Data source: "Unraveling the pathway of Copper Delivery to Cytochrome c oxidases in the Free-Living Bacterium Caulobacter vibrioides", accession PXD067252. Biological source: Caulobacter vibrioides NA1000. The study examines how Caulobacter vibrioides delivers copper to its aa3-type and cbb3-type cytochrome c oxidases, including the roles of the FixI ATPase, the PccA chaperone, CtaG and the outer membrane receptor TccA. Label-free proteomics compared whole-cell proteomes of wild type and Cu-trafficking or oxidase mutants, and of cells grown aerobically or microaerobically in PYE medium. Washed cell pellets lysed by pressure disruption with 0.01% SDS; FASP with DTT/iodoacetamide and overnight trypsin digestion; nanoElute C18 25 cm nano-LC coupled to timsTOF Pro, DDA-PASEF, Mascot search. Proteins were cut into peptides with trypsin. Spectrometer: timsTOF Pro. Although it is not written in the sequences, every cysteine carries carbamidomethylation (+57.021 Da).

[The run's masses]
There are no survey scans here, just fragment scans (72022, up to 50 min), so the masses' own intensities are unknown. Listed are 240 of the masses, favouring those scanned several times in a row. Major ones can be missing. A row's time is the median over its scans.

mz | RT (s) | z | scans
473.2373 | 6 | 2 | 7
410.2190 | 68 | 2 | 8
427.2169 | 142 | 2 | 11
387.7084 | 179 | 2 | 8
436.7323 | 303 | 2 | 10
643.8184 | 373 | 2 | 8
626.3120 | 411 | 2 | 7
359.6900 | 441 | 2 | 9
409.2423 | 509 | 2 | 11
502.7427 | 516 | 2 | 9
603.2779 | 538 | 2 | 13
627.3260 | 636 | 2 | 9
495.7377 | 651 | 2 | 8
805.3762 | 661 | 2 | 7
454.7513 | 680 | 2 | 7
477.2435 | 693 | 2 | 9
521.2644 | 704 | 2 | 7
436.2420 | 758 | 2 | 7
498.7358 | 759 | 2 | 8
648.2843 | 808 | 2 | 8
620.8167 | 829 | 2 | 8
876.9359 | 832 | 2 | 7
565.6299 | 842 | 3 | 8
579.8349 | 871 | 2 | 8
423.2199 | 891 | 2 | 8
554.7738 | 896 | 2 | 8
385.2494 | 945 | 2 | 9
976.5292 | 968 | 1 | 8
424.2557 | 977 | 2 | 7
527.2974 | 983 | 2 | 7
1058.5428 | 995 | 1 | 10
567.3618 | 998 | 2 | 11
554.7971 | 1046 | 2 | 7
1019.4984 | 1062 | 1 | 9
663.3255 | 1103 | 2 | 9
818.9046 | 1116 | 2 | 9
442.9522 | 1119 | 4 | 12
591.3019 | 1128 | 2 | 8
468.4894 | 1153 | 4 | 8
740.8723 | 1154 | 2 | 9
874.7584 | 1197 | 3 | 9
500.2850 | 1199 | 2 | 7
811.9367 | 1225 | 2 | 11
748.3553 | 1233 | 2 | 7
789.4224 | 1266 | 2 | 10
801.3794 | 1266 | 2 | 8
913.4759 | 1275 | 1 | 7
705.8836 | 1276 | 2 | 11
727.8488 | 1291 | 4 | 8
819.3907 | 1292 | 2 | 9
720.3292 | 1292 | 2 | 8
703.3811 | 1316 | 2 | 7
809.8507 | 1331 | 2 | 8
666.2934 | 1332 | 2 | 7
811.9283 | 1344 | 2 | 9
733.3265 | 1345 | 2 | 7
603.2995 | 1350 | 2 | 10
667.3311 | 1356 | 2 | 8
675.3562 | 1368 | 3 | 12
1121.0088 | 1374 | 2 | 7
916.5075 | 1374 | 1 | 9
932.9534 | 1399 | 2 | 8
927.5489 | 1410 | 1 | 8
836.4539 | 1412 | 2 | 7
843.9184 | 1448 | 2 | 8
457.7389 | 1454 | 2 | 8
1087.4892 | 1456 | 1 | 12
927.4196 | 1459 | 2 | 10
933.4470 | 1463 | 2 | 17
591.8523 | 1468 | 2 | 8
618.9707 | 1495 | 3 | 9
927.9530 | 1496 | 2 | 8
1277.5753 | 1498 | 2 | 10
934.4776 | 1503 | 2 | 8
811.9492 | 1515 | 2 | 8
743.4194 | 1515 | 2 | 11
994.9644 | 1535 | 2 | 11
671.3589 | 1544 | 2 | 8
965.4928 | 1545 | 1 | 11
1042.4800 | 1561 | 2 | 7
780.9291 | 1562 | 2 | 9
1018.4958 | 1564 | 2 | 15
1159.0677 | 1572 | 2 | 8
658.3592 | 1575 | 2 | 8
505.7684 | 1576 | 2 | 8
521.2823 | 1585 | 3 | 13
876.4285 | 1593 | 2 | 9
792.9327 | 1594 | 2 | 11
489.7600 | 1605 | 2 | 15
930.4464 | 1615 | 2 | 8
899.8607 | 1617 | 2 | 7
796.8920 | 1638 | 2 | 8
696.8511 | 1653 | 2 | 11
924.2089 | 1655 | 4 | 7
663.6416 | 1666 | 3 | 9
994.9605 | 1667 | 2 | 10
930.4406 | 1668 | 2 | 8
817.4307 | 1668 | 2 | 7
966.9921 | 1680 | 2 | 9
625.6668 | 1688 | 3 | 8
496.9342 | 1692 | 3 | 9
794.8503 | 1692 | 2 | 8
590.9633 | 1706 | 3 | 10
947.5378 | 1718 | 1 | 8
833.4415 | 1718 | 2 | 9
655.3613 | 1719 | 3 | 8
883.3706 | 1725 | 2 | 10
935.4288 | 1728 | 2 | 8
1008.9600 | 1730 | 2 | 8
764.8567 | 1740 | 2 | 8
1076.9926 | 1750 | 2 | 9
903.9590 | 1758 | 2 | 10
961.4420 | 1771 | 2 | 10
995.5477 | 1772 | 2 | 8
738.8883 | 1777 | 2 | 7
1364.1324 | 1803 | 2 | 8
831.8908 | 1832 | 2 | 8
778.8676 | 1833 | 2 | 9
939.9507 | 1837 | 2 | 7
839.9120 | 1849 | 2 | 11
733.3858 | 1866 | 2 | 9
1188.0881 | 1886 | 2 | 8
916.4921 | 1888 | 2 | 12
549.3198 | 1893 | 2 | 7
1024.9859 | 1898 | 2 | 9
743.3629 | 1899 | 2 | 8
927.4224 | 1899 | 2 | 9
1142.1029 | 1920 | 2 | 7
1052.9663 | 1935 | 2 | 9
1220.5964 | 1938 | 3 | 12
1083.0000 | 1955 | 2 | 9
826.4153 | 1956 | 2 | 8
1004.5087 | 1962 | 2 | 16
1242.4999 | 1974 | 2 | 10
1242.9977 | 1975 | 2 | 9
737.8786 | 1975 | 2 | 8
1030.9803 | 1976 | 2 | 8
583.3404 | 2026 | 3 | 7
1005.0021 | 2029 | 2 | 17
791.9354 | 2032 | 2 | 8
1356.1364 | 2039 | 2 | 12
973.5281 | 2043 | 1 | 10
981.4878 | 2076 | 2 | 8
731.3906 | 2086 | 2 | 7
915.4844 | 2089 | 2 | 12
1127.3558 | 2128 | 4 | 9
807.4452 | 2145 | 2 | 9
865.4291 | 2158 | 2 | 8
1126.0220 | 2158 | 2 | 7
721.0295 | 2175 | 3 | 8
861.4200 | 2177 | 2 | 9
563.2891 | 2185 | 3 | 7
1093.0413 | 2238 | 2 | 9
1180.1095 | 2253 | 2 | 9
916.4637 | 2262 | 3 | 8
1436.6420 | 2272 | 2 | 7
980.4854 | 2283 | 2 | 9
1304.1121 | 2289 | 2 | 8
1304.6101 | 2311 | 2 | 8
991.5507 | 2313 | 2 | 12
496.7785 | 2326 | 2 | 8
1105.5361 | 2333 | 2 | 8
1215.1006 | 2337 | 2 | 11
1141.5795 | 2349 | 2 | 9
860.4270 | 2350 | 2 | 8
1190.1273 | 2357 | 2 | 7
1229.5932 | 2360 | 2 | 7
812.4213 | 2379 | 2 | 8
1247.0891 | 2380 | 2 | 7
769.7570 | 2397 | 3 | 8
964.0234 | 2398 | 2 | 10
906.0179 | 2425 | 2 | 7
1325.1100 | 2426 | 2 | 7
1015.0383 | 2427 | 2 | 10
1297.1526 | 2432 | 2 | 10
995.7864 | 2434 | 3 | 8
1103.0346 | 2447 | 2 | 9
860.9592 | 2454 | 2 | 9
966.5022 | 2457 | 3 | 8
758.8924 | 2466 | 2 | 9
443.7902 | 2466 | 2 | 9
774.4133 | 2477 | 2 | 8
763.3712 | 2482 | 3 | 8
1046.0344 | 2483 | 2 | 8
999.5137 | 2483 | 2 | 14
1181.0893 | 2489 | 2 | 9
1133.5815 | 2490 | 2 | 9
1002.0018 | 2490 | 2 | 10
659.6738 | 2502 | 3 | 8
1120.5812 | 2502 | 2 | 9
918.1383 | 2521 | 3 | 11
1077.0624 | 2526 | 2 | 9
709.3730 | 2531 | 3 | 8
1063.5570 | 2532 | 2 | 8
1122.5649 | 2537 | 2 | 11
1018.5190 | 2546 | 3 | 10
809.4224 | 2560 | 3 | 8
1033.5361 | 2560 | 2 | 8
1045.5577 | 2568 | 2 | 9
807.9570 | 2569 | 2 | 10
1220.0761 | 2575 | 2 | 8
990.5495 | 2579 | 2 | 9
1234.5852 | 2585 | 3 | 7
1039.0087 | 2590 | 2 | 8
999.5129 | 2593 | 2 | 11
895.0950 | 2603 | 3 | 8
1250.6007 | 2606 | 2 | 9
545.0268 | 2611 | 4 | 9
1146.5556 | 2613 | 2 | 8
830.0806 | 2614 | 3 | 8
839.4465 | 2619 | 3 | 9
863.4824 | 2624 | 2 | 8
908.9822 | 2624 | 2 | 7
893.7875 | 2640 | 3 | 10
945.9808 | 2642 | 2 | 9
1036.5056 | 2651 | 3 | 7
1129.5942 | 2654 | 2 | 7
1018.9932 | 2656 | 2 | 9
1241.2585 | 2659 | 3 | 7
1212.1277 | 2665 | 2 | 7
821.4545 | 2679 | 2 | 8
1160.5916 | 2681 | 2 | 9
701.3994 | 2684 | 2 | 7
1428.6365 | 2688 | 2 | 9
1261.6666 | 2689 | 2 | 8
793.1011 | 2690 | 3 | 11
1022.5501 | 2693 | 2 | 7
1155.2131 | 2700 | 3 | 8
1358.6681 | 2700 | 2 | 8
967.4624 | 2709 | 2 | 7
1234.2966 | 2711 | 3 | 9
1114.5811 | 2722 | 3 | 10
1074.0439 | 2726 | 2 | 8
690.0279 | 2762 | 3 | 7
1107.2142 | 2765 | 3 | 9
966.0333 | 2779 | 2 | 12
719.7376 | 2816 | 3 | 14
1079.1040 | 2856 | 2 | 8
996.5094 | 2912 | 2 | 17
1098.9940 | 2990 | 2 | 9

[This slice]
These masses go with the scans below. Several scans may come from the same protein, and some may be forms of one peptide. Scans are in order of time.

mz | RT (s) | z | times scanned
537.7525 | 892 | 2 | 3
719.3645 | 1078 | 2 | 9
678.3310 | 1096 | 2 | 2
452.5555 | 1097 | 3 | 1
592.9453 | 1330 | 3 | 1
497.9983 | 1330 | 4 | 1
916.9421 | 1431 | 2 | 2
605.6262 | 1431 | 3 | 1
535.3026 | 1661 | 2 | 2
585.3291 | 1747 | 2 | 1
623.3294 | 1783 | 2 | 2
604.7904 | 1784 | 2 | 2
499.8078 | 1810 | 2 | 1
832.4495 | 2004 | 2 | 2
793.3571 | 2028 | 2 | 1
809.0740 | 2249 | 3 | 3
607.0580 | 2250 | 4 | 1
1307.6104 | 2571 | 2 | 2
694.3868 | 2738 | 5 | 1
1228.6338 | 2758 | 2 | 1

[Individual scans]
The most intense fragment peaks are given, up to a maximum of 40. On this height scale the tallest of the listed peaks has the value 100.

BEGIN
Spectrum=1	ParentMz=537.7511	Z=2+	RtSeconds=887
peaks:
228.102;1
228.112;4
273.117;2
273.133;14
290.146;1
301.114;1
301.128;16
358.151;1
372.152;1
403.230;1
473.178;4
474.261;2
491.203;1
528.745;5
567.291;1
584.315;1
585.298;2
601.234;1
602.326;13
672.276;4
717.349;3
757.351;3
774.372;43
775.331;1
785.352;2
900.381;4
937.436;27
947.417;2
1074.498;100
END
Match: HYGDQAIDR
Certainty: almost certain
Fragment annotation: 290.15 is y2, 403.23 is y3, 474.26 is y4, 602.33 is y5, 717.35 is y6, 774.37 is y7, 937.44 is y8, 301.13 is b2, 358.15 is b3, 473.18 is b4, 601.23 is b5, 672.28 is b6, 785.35 is b7, 900.38 is b8, 273.12 is y2-NH3, 584.32 is y5-H2O, 585.30 is y5-NH3, 757.35 is y7-NH3, 273.13 is a2, 528.75 is precursor-H2O++, 1074.50 is precursor, 301.11 is int(GDQ), 372.15 is int(GDQA)

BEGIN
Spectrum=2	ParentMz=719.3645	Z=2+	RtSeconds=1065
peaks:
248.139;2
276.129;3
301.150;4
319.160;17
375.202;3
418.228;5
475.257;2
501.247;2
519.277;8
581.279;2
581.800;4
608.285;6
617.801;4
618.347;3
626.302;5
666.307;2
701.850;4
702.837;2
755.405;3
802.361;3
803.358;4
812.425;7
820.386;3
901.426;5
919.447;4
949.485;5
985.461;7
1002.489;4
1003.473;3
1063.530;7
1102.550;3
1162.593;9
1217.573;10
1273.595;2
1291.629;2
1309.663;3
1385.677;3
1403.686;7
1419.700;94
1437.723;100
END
Match: no reliable match

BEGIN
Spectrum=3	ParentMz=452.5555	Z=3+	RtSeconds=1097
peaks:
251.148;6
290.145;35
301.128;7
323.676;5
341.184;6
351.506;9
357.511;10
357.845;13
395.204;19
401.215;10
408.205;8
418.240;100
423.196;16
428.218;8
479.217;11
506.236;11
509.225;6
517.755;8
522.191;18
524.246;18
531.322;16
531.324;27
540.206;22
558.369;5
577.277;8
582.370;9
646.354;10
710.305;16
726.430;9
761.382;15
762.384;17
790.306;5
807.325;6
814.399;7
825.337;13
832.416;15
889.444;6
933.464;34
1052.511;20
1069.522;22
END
Match: DGLHTADDLKDR
Certainty: almost certain
Fragment annotation: 290.15 is y2, 418.24 is y3, 531.32 is y4, 646.35 is y5, 323.68 is y5++, 761.38 is y6, 832.42 is y7, 933.46 is y8, 357.51 is y9+++, 423.20 is b4, 524.25 is b5, 710.31 is b7, 825.34 is b8, 401.22 is y3-NH3, 814.40 is y7-H2O, 408.21 is y7-NH3++, 1052.51 is y9-H2O, 506.24 is b5-H2O, 577.28 is b6-H2O, 807.33 is b8-H2O, 395.20 is a4, 251.15 is int(LH), 357.85 is y9+++ iso1

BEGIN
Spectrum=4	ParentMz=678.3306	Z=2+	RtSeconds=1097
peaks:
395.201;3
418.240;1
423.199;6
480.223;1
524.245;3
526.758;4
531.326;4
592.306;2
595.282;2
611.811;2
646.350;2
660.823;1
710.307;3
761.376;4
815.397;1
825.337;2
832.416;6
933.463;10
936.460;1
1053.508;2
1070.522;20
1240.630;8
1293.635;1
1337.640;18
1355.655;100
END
The same neutral mass as scan 3, in a different charge state and at about the same time. The peaks in common include that scan's b7, b8, y3, y4, y5, y6, y7 and y8.
Match: DGLHTADDLKDR
Certainty: almost certain
Fragment annotation: 418.24 is y3, 531.33 is y4, 646.35 is y5, 761.38 is y6, 832.42 is y7, 933.46 is y8, 1070.52 is y9, 592.31 is y10++, 1240.63 is y11, 423.20 is b4, 524.25 is b5, 595.28 is b6, 710.31 is b7, 825.34 is b8, 526.76 is y9-H2O++, 611.81 is y11-H2O++, 395.20 is a4, 1355.66 is precursor

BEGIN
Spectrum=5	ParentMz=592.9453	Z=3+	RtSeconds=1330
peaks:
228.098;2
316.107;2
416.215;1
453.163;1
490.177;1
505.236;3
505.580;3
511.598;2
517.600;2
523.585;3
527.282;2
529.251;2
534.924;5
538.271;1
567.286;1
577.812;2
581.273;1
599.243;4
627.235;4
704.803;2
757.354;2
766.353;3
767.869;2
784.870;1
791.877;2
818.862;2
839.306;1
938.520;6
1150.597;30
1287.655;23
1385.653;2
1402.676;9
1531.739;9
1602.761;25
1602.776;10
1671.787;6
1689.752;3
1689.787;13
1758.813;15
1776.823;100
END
Match: SSAEDHPDVEELHRR
Certainty: almost certain
Fragment annotation: 938.52 is y7, 527.28 is y8++, 1150.60 is y9, 1287.66 is y10, 1402.68 is y11, 1531.74 is y12, 766.35 is y12++, 1602.76 is y13, 534.92 is y13+++, 1689.79 is y14, 490.18 is b5, 627.24 is b6, 839.31 is b8, 567.29 is y9-NH3++, 1385.65 is y11-NH3, 757.35 is y12-H2O++, 1671.79 is y14-H2O, 228.10 is b3-H2O, 599.24 is a6, 1776.82 is precursor

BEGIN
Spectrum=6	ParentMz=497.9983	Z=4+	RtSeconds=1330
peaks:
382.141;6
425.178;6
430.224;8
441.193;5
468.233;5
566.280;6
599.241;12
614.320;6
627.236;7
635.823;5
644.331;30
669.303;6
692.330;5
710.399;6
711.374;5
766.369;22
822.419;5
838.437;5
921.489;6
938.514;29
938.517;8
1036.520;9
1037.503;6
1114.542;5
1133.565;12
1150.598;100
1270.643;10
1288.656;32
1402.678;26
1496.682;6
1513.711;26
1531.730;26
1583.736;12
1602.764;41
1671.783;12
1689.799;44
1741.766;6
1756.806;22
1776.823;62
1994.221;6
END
Against scan 5, the neutral mass is about 212.15 Da heavier. The peaks in common include that scan's y7, y9, y11, y12, y12++, y13 and y14.
Match: VLSSAEDHPDVEELHRR
Certainty: almost certain
Fragment annotation: 710.40 is y5, 938.52 is y7, 1150.60 is y9, 644.33 is y10++, 1402.68 is y11, 468.23 is y11+++, 1531.73 is y12, 766.37 is y12++, 1602.76 is y13, 1689.80 is y14, 1776.82 is y15, 822.42 is y6-NH3, 921.49 is y7-NH3, 1036.52 is y8-NH3, 1133.57 is y9-NH3, 1270.64 is y10-NH3, 635.82 is y10-NH3++, 1513.71 is y12-H2O, 1671.78 is y14-H2O

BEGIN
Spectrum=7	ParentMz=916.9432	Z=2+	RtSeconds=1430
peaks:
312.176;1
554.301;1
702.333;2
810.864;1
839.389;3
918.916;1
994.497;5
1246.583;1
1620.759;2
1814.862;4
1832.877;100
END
Relative to scan 6, this peptide measures about 156.09 Da lighter. Shifted by that mass: that scan's y5 to 554.30 (y4 here), y9 to 994.50 (y8 here), y11 to 1246.58 (y10 here).
Match: VLSSAEDHPDVEELHR
Certainty: highly likely
Fragment annotation: 312.18 is y2, 554.30 is y4, 994.50 is y8, 1246.58 is y10, 810.86 is y14++, 702.33 is b7, 839.39 is b8, 1832.88 is precursor

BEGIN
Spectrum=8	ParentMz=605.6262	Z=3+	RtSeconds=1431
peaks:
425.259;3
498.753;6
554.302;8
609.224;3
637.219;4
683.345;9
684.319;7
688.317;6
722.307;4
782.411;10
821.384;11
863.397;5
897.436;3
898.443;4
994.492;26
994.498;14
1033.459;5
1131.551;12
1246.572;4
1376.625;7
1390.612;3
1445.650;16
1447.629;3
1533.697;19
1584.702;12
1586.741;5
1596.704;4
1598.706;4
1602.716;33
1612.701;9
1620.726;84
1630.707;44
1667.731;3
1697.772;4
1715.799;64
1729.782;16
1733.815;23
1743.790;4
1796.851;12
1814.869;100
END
Match: none found

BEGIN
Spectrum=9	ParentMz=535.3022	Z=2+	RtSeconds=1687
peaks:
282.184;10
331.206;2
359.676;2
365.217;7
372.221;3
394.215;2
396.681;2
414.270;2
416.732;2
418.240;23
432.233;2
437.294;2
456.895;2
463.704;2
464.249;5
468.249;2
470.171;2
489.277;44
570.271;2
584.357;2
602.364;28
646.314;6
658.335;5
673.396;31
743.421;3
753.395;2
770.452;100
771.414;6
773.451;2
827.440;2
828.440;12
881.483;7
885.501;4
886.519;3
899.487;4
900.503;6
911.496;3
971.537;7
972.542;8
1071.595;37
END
Match: AVEPALASVGR
Certainty: almost certain
Fragment annotation: 331.21 is y3, 418.24 is y4, 489.28 is y5, 602.36 is y6, 673.40 is y7, 770.45 is y8, 899.49 is y9, 468.25 is b5, 584.36 is y6-H2O, 881.48 is y9-H2O
Likely also present: RADLMALGPK (2+, m/z 536.30): 414.27 is y4, 658.34 is b6, 771.41 is b7, 828.44 is b8

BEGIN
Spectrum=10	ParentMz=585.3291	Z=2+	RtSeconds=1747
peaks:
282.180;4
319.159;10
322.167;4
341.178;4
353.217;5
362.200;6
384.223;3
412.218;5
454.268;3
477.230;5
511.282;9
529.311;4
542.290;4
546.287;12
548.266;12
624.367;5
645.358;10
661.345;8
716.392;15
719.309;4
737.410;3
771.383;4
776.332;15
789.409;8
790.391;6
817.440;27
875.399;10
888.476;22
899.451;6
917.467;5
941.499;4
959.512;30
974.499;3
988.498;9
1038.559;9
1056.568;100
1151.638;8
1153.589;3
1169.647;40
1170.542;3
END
Match: LPAATAVNIDGK
Certainty: almost certain
Fragment annotation: 319.16 is y3, 546.29 is y5, 645.36 is y6, 716.39 is y7, 817.44 is y8, 888.48 is y9, 959.51 is y10, 1056.57 is y11, 282.18 is b3, 353.22 is b4, 454.27 is b5, 624.37 is b7, 941.50 is y10-H2O, 1038.56 is y11-H2O, 1169.65 is precursor, 412.22 is int(PAATA)

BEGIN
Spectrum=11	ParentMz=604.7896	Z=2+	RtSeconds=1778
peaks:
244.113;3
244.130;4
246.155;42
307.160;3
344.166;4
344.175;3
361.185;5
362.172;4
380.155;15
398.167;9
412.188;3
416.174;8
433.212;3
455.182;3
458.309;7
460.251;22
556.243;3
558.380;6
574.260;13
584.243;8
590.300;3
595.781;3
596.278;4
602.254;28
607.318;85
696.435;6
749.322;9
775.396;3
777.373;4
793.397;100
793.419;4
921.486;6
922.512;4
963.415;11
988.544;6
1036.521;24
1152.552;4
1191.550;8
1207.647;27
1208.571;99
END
Match: GDDKWFVDAR
Certainty: almost certain
Fragment annotation: 246.16 is y2, 361.19 is y3, 460.25 is y4, 607.32 is y5, 793.40 is y6, 921.49 is y7, 1036.52 is y8, 416.17 is b4, 602.25 is b5, 749.32 is b6, 963.42 is b8, 590.30 is y5-NH3, 775.40 is y6-H2O, 398.17 is b4-H2O, 584.24 is b5-H2O, 574.26 is a5, 595.78 is precursor-H2O++, 596.28 is precursor-NH3++, 1208.57 is precursor, 244.13 is int(DK), 362.17 is int(FVD)

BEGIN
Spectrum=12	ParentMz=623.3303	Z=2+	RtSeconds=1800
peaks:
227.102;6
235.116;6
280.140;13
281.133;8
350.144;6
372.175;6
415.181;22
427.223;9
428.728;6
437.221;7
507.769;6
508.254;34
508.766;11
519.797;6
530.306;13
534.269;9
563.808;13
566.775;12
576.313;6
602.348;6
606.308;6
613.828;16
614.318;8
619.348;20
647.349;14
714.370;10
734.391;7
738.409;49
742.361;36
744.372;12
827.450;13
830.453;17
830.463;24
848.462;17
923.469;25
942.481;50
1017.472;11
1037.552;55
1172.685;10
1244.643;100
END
Match: AHAIDPHISIAT
Certainty: almost certain
Fragment annotation: 738.41 is y7, 427.22 is y8++, 1037.55 is y10, 280.14 is b3, 508.25 is b5, 742.36 is b7, 942.48 is b9, 563.81 is b11++, 714.37 is a7, 614.32 is precursor-H2O++, 350.14 is int(DPH)

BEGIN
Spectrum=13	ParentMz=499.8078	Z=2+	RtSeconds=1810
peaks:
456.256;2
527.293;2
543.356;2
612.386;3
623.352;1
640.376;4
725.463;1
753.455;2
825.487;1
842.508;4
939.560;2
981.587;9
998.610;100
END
Match: RGLEALIAR
Certainty: highly likely
Fragment annotation: 543.36 is y5, 842.51 is y8, 456.26 is b4, 527.29 is b5, 640.38 is b6, 753.46 is b7, 825.49 is y8-NH3, 623.35 is b6-NH3, 612.39 is a6, 725.46 is a7, 998.61 is precursor

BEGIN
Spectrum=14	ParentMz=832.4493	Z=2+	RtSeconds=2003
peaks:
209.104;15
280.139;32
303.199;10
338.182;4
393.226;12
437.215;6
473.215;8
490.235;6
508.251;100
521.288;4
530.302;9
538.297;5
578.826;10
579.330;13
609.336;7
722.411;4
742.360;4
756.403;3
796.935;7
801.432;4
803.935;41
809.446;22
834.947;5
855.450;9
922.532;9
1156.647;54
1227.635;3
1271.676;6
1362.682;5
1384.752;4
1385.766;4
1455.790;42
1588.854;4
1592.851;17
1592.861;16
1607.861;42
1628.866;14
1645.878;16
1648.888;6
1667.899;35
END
Against scan 12, this peptide measures about 418.24 Da heavier. Shared peaks include that scan's b3, b5 and b7. Shifted by that mass: scan 12's y7 to 1156.65 (y10 here), y10 to 1455.79 (y13 here).
Match: AHAIDPHISIATVYR
Certainty: almost certain
Fragment annotation: 338.18 is y2, 538.30 is y4, 609.34 is y5, 722.41 is y6, 809.45 is y7, 922.53 is y8, 530.30 is y9++, 1156.65 is y10, 578.83 is y10++, 1271.68 is y11, 1384.75 is y12, 1455.79 is y13, 1592.85 is y14, 796.94 is y14++, 209.10 is b2, 280.14 is b3, 393.23 is b4, 508.25 is b5, 742.36 is b7, 855.45 is b8, 1227.64 is b12, 521.29 is y9-H2O++, 490.24 is b5-H2O, 437.22 is int(HAID), 579.33 is y10++ iso1, 1385.77 is y12 iso1

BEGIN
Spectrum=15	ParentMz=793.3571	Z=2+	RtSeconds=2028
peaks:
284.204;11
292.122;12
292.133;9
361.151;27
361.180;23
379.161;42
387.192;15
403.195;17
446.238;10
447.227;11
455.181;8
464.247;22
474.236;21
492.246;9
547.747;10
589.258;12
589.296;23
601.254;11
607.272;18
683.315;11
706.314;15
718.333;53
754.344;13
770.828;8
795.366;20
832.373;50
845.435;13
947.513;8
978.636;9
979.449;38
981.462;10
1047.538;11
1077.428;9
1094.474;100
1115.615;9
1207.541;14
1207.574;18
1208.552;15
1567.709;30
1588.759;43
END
Match: YGASIDFNEEVDAR
Certainty: almost certain
Fragment annotation: 361.18 is y3, 589.30 is y5, 718.33 is y6, 832.37 is y7, 979.45 is y8, 1094.47 is y9, 547.75 is y9++, 1207.57 is y10, 683.32 is y12++, 292.13 is b3, 379.16 is b4, 492.25 is b5, 607.27 is b6, 754.34 is b7, 1077.43 is y9-NH3, 361.15 is b4-H2O, 474.24 is b5-H2O, 589.26 is b6-H2O, 1207.54 is b11-H2O, 464.25 is a5, 1208.55 is b11-H2O iso1

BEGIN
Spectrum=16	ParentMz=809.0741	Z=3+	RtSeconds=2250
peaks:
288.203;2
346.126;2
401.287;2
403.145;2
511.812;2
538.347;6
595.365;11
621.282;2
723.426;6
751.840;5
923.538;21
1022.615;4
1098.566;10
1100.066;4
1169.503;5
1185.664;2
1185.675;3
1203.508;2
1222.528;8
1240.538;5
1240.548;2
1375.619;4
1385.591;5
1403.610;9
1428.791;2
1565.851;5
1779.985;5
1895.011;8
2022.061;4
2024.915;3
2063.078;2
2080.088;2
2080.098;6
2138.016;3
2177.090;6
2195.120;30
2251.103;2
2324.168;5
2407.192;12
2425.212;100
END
Match: TEDGQDTLHATAYVLSQGHLIR
Certainty: almost certain
Fragment annotation: 288.20 is y2, 401.29 is y3, 538.35 is y4, 595.37 is y5, 723.43 is y6, 923.54 is y8, 1022.62 is y9, 511.81 is y9++, 1185.68 is y10, 1428.79 is y13, 1565.85 is y14, 1779.99 is y16, 1895.01 is y17, 2080.10 is y19, 2195.12 is y20, 2324.17 is y21, 346.13 is b3, 403.15 is b4, 1169.50 is b11, 1240.55 is b12, 1403.61 is b13, 751.84 is b14++, 2024.92 is b19, 2138.02 is b20, 2251.10 is b21, 2063.08 is y19-NH3, 2177.09 is y20-H2O, 1222.53 is b12-H2O, 1385.59 is b13-H2O, 1375.62 is a13, 2425.21 is precursor

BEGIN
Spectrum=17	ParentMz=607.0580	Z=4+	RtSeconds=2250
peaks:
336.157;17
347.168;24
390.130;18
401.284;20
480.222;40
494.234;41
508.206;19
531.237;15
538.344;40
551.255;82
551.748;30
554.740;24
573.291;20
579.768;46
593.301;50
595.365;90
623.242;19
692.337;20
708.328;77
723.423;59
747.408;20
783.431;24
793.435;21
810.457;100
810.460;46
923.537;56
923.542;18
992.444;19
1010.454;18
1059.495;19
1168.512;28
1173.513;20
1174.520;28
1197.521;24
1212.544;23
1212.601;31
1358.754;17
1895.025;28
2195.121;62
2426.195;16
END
The same neutral mass as scan 16, at another charge and at about the same time. The peaks in common include scan 16's y3, y4, y5, y6, y8, y17 and y20.
Match: TEDGQDTLHATAYVLSQGHLIR
Certainty: highly likely
Fragment annotation: 401.28 is y3, 538.34 is y4, 595.37 is y5, 723.42 is y6, 810.46 is y7, 923.54 is y8, 783.43 is y14++, 1895.03 is y17, 2195.12 is y20, 793.44 is y7-NH3, 336.16 is int(TAY)

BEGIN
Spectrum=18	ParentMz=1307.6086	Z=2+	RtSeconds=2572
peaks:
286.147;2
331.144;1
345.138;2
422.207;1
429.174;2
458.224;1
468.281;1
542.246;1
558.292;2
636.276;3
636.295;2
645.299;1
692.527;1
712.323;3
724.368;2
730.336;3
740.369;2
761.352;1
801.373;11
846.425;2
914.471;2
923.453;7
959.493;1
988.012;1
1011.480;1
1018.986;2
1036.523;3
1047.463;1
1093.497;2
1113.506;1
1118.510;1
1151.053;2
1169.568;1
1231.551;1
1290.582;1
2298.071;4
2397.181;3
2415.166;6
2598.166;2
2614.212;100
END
Match: ACVFTGPILNGDYEYLPEEGDVR
Certainty: highly likely
Fragment annotation: 801.37 is y7, 914.47 is y8, 331.14 is b3, 636.28 is b6, 846.43 is b8, 959.49 is b9, 2614.21 is precursor

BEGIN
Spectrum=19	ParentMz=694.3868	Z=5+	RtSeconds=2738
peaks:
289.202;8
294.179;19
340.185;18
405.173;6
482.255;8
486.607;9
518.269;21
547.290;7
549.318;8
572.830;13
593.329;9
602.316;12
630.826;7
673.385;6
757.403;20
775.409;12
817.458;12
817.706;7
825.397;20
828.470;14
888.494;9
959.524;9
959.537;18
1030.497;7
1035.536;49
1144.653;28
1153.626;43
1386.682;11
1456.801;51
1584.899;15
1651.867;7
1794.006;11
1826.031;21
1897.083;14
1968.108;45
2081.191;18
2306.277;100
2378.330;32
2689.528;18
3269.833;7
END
Match: TTPPVPWPTLAPEIAAGLAKPVDALPGRPHELR
Certainty: highly likely
Fragment annotation: 1456.80 is y13, 1584.90 is y14, 828.47 is y15++, 1826.03 is y17, 1897.08 is y18, 1968.11 is y19, 2081.19 is y20, 2378.33 is y23, 2689.53 is y26, 593.33 is b6, 1153.63 is b23-NH3++, 294.18 is int(PPV), 340.19 is int(PEI)

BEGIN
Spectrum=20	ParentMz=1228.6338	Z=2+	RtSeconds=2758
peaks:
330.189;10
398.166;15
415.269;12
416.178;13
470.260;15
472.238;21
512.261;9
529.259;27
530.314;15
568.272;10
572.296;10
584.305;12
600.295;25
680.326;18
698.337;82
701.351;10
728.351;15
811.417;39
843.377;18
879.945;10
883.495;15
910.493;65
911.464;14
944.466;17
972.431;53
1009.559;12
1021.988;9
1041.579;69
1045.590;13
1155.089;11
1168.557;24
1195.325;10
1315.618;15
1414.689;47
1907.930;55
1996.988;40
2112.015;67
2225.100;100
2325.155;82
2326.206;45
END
Match: AGSEAIAQDEPVFVPLETAADLVL isolated at M+1
Certainty: almost certain
Fragment annotation: 530.31 is y5, 1041.58 is y10, 416.18 is b5, 529.26 is b6, 600.30 is b7, 728.35 is b8, 843.38 is b9, 972.43 is b10, 1168.56 is b12, 1315.62 is b13, 1414.69 is b14, 1996.99 is b20, 2112.02 is b21, 2225.10 is b22, 398.17 is b5-H2O, 1907.93 is b19-H2O

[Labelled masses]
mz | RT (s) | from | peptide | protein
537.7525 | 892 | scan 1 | HYGDQAIDR | Endonuclease (A0A0H3C426)
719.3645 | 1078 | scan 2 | no label | -
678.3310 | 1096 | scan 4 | DGLHTADDLKDR | Endonuclease (A0A0H3C426)
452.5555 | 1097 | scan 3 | DGLHTADDLKDR | Endonuclease (A0A0H3C426)
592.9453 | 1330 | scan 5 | SSAEDHPDVEELHRR | fur
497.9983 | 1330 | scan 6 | VLSSAEDHPDVEELHRR | fur
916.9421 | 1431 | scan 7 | VLSSAEDHPDVEELHR | fur
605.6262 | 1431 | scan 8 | no label | -
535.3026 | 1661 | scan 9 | AVEPALASVGR | Endonuclease (A0A0H3C426)
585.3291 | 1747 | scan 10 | LPAATAVNIDGK | Endonuclease (A0A0H3C426)
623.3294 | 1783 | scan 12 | AHAIDPHISIAT | fur
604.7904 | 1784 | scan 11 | GDDKWFVDAR | Endonuclease (A0A0H3C426)
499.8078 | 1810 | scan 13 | RGLEALIAR | DUF1285 domain-containing protein (A0A0H3C596)
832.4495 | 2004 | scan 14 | AHAIDPHISIATVYR | fur
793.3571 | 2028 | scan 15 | YGASIDFNEEVDAR | Endonuclease (A0A0H3C426)
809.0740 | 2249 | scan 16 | TEDGQDTLHATAYVLSQGHLIR | Endonuclease (A0A0H3C426)
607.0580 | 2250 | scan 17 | TEDGQDTLHATAYVLSQGHLIR | Endonuclease (A0A0H3C426)
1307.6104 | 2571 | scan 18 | ACVFTGPILNGDYEYLPEEGDVR | Endonuclease (A0A0H3C426)
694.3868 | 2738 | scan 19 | TTPPVPWPTLAPEIAAGLAKPVDALPGRPHELR | Endonuclease (A0A0H3C426)
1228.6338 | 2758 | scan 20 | AGSEAIAQDEPVFVPLETAADLVL isolated at M+1 | Endonuclease (A0A0H3C426)

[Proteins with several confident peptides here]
- Scans 1, 3, 4, 9, 10, 11, 15, 16, 17, 18, 19 and 20: 10 peptides of Endonuclease (CCNA_00579, A0A0H3C426). These scans cover residues 42-52, 109-122, 291-302, 313-345, 359-370, 378-387, 398-406, 466-488, 503-524 and 576-599 of its 599 residues.
- Scans 5, 6, 7, 12 and 14: 5 peptides of Ferric uptake regulation protein (fur, A0A0H3C2M1). These scans cover residues 25-56 of its 135 residues.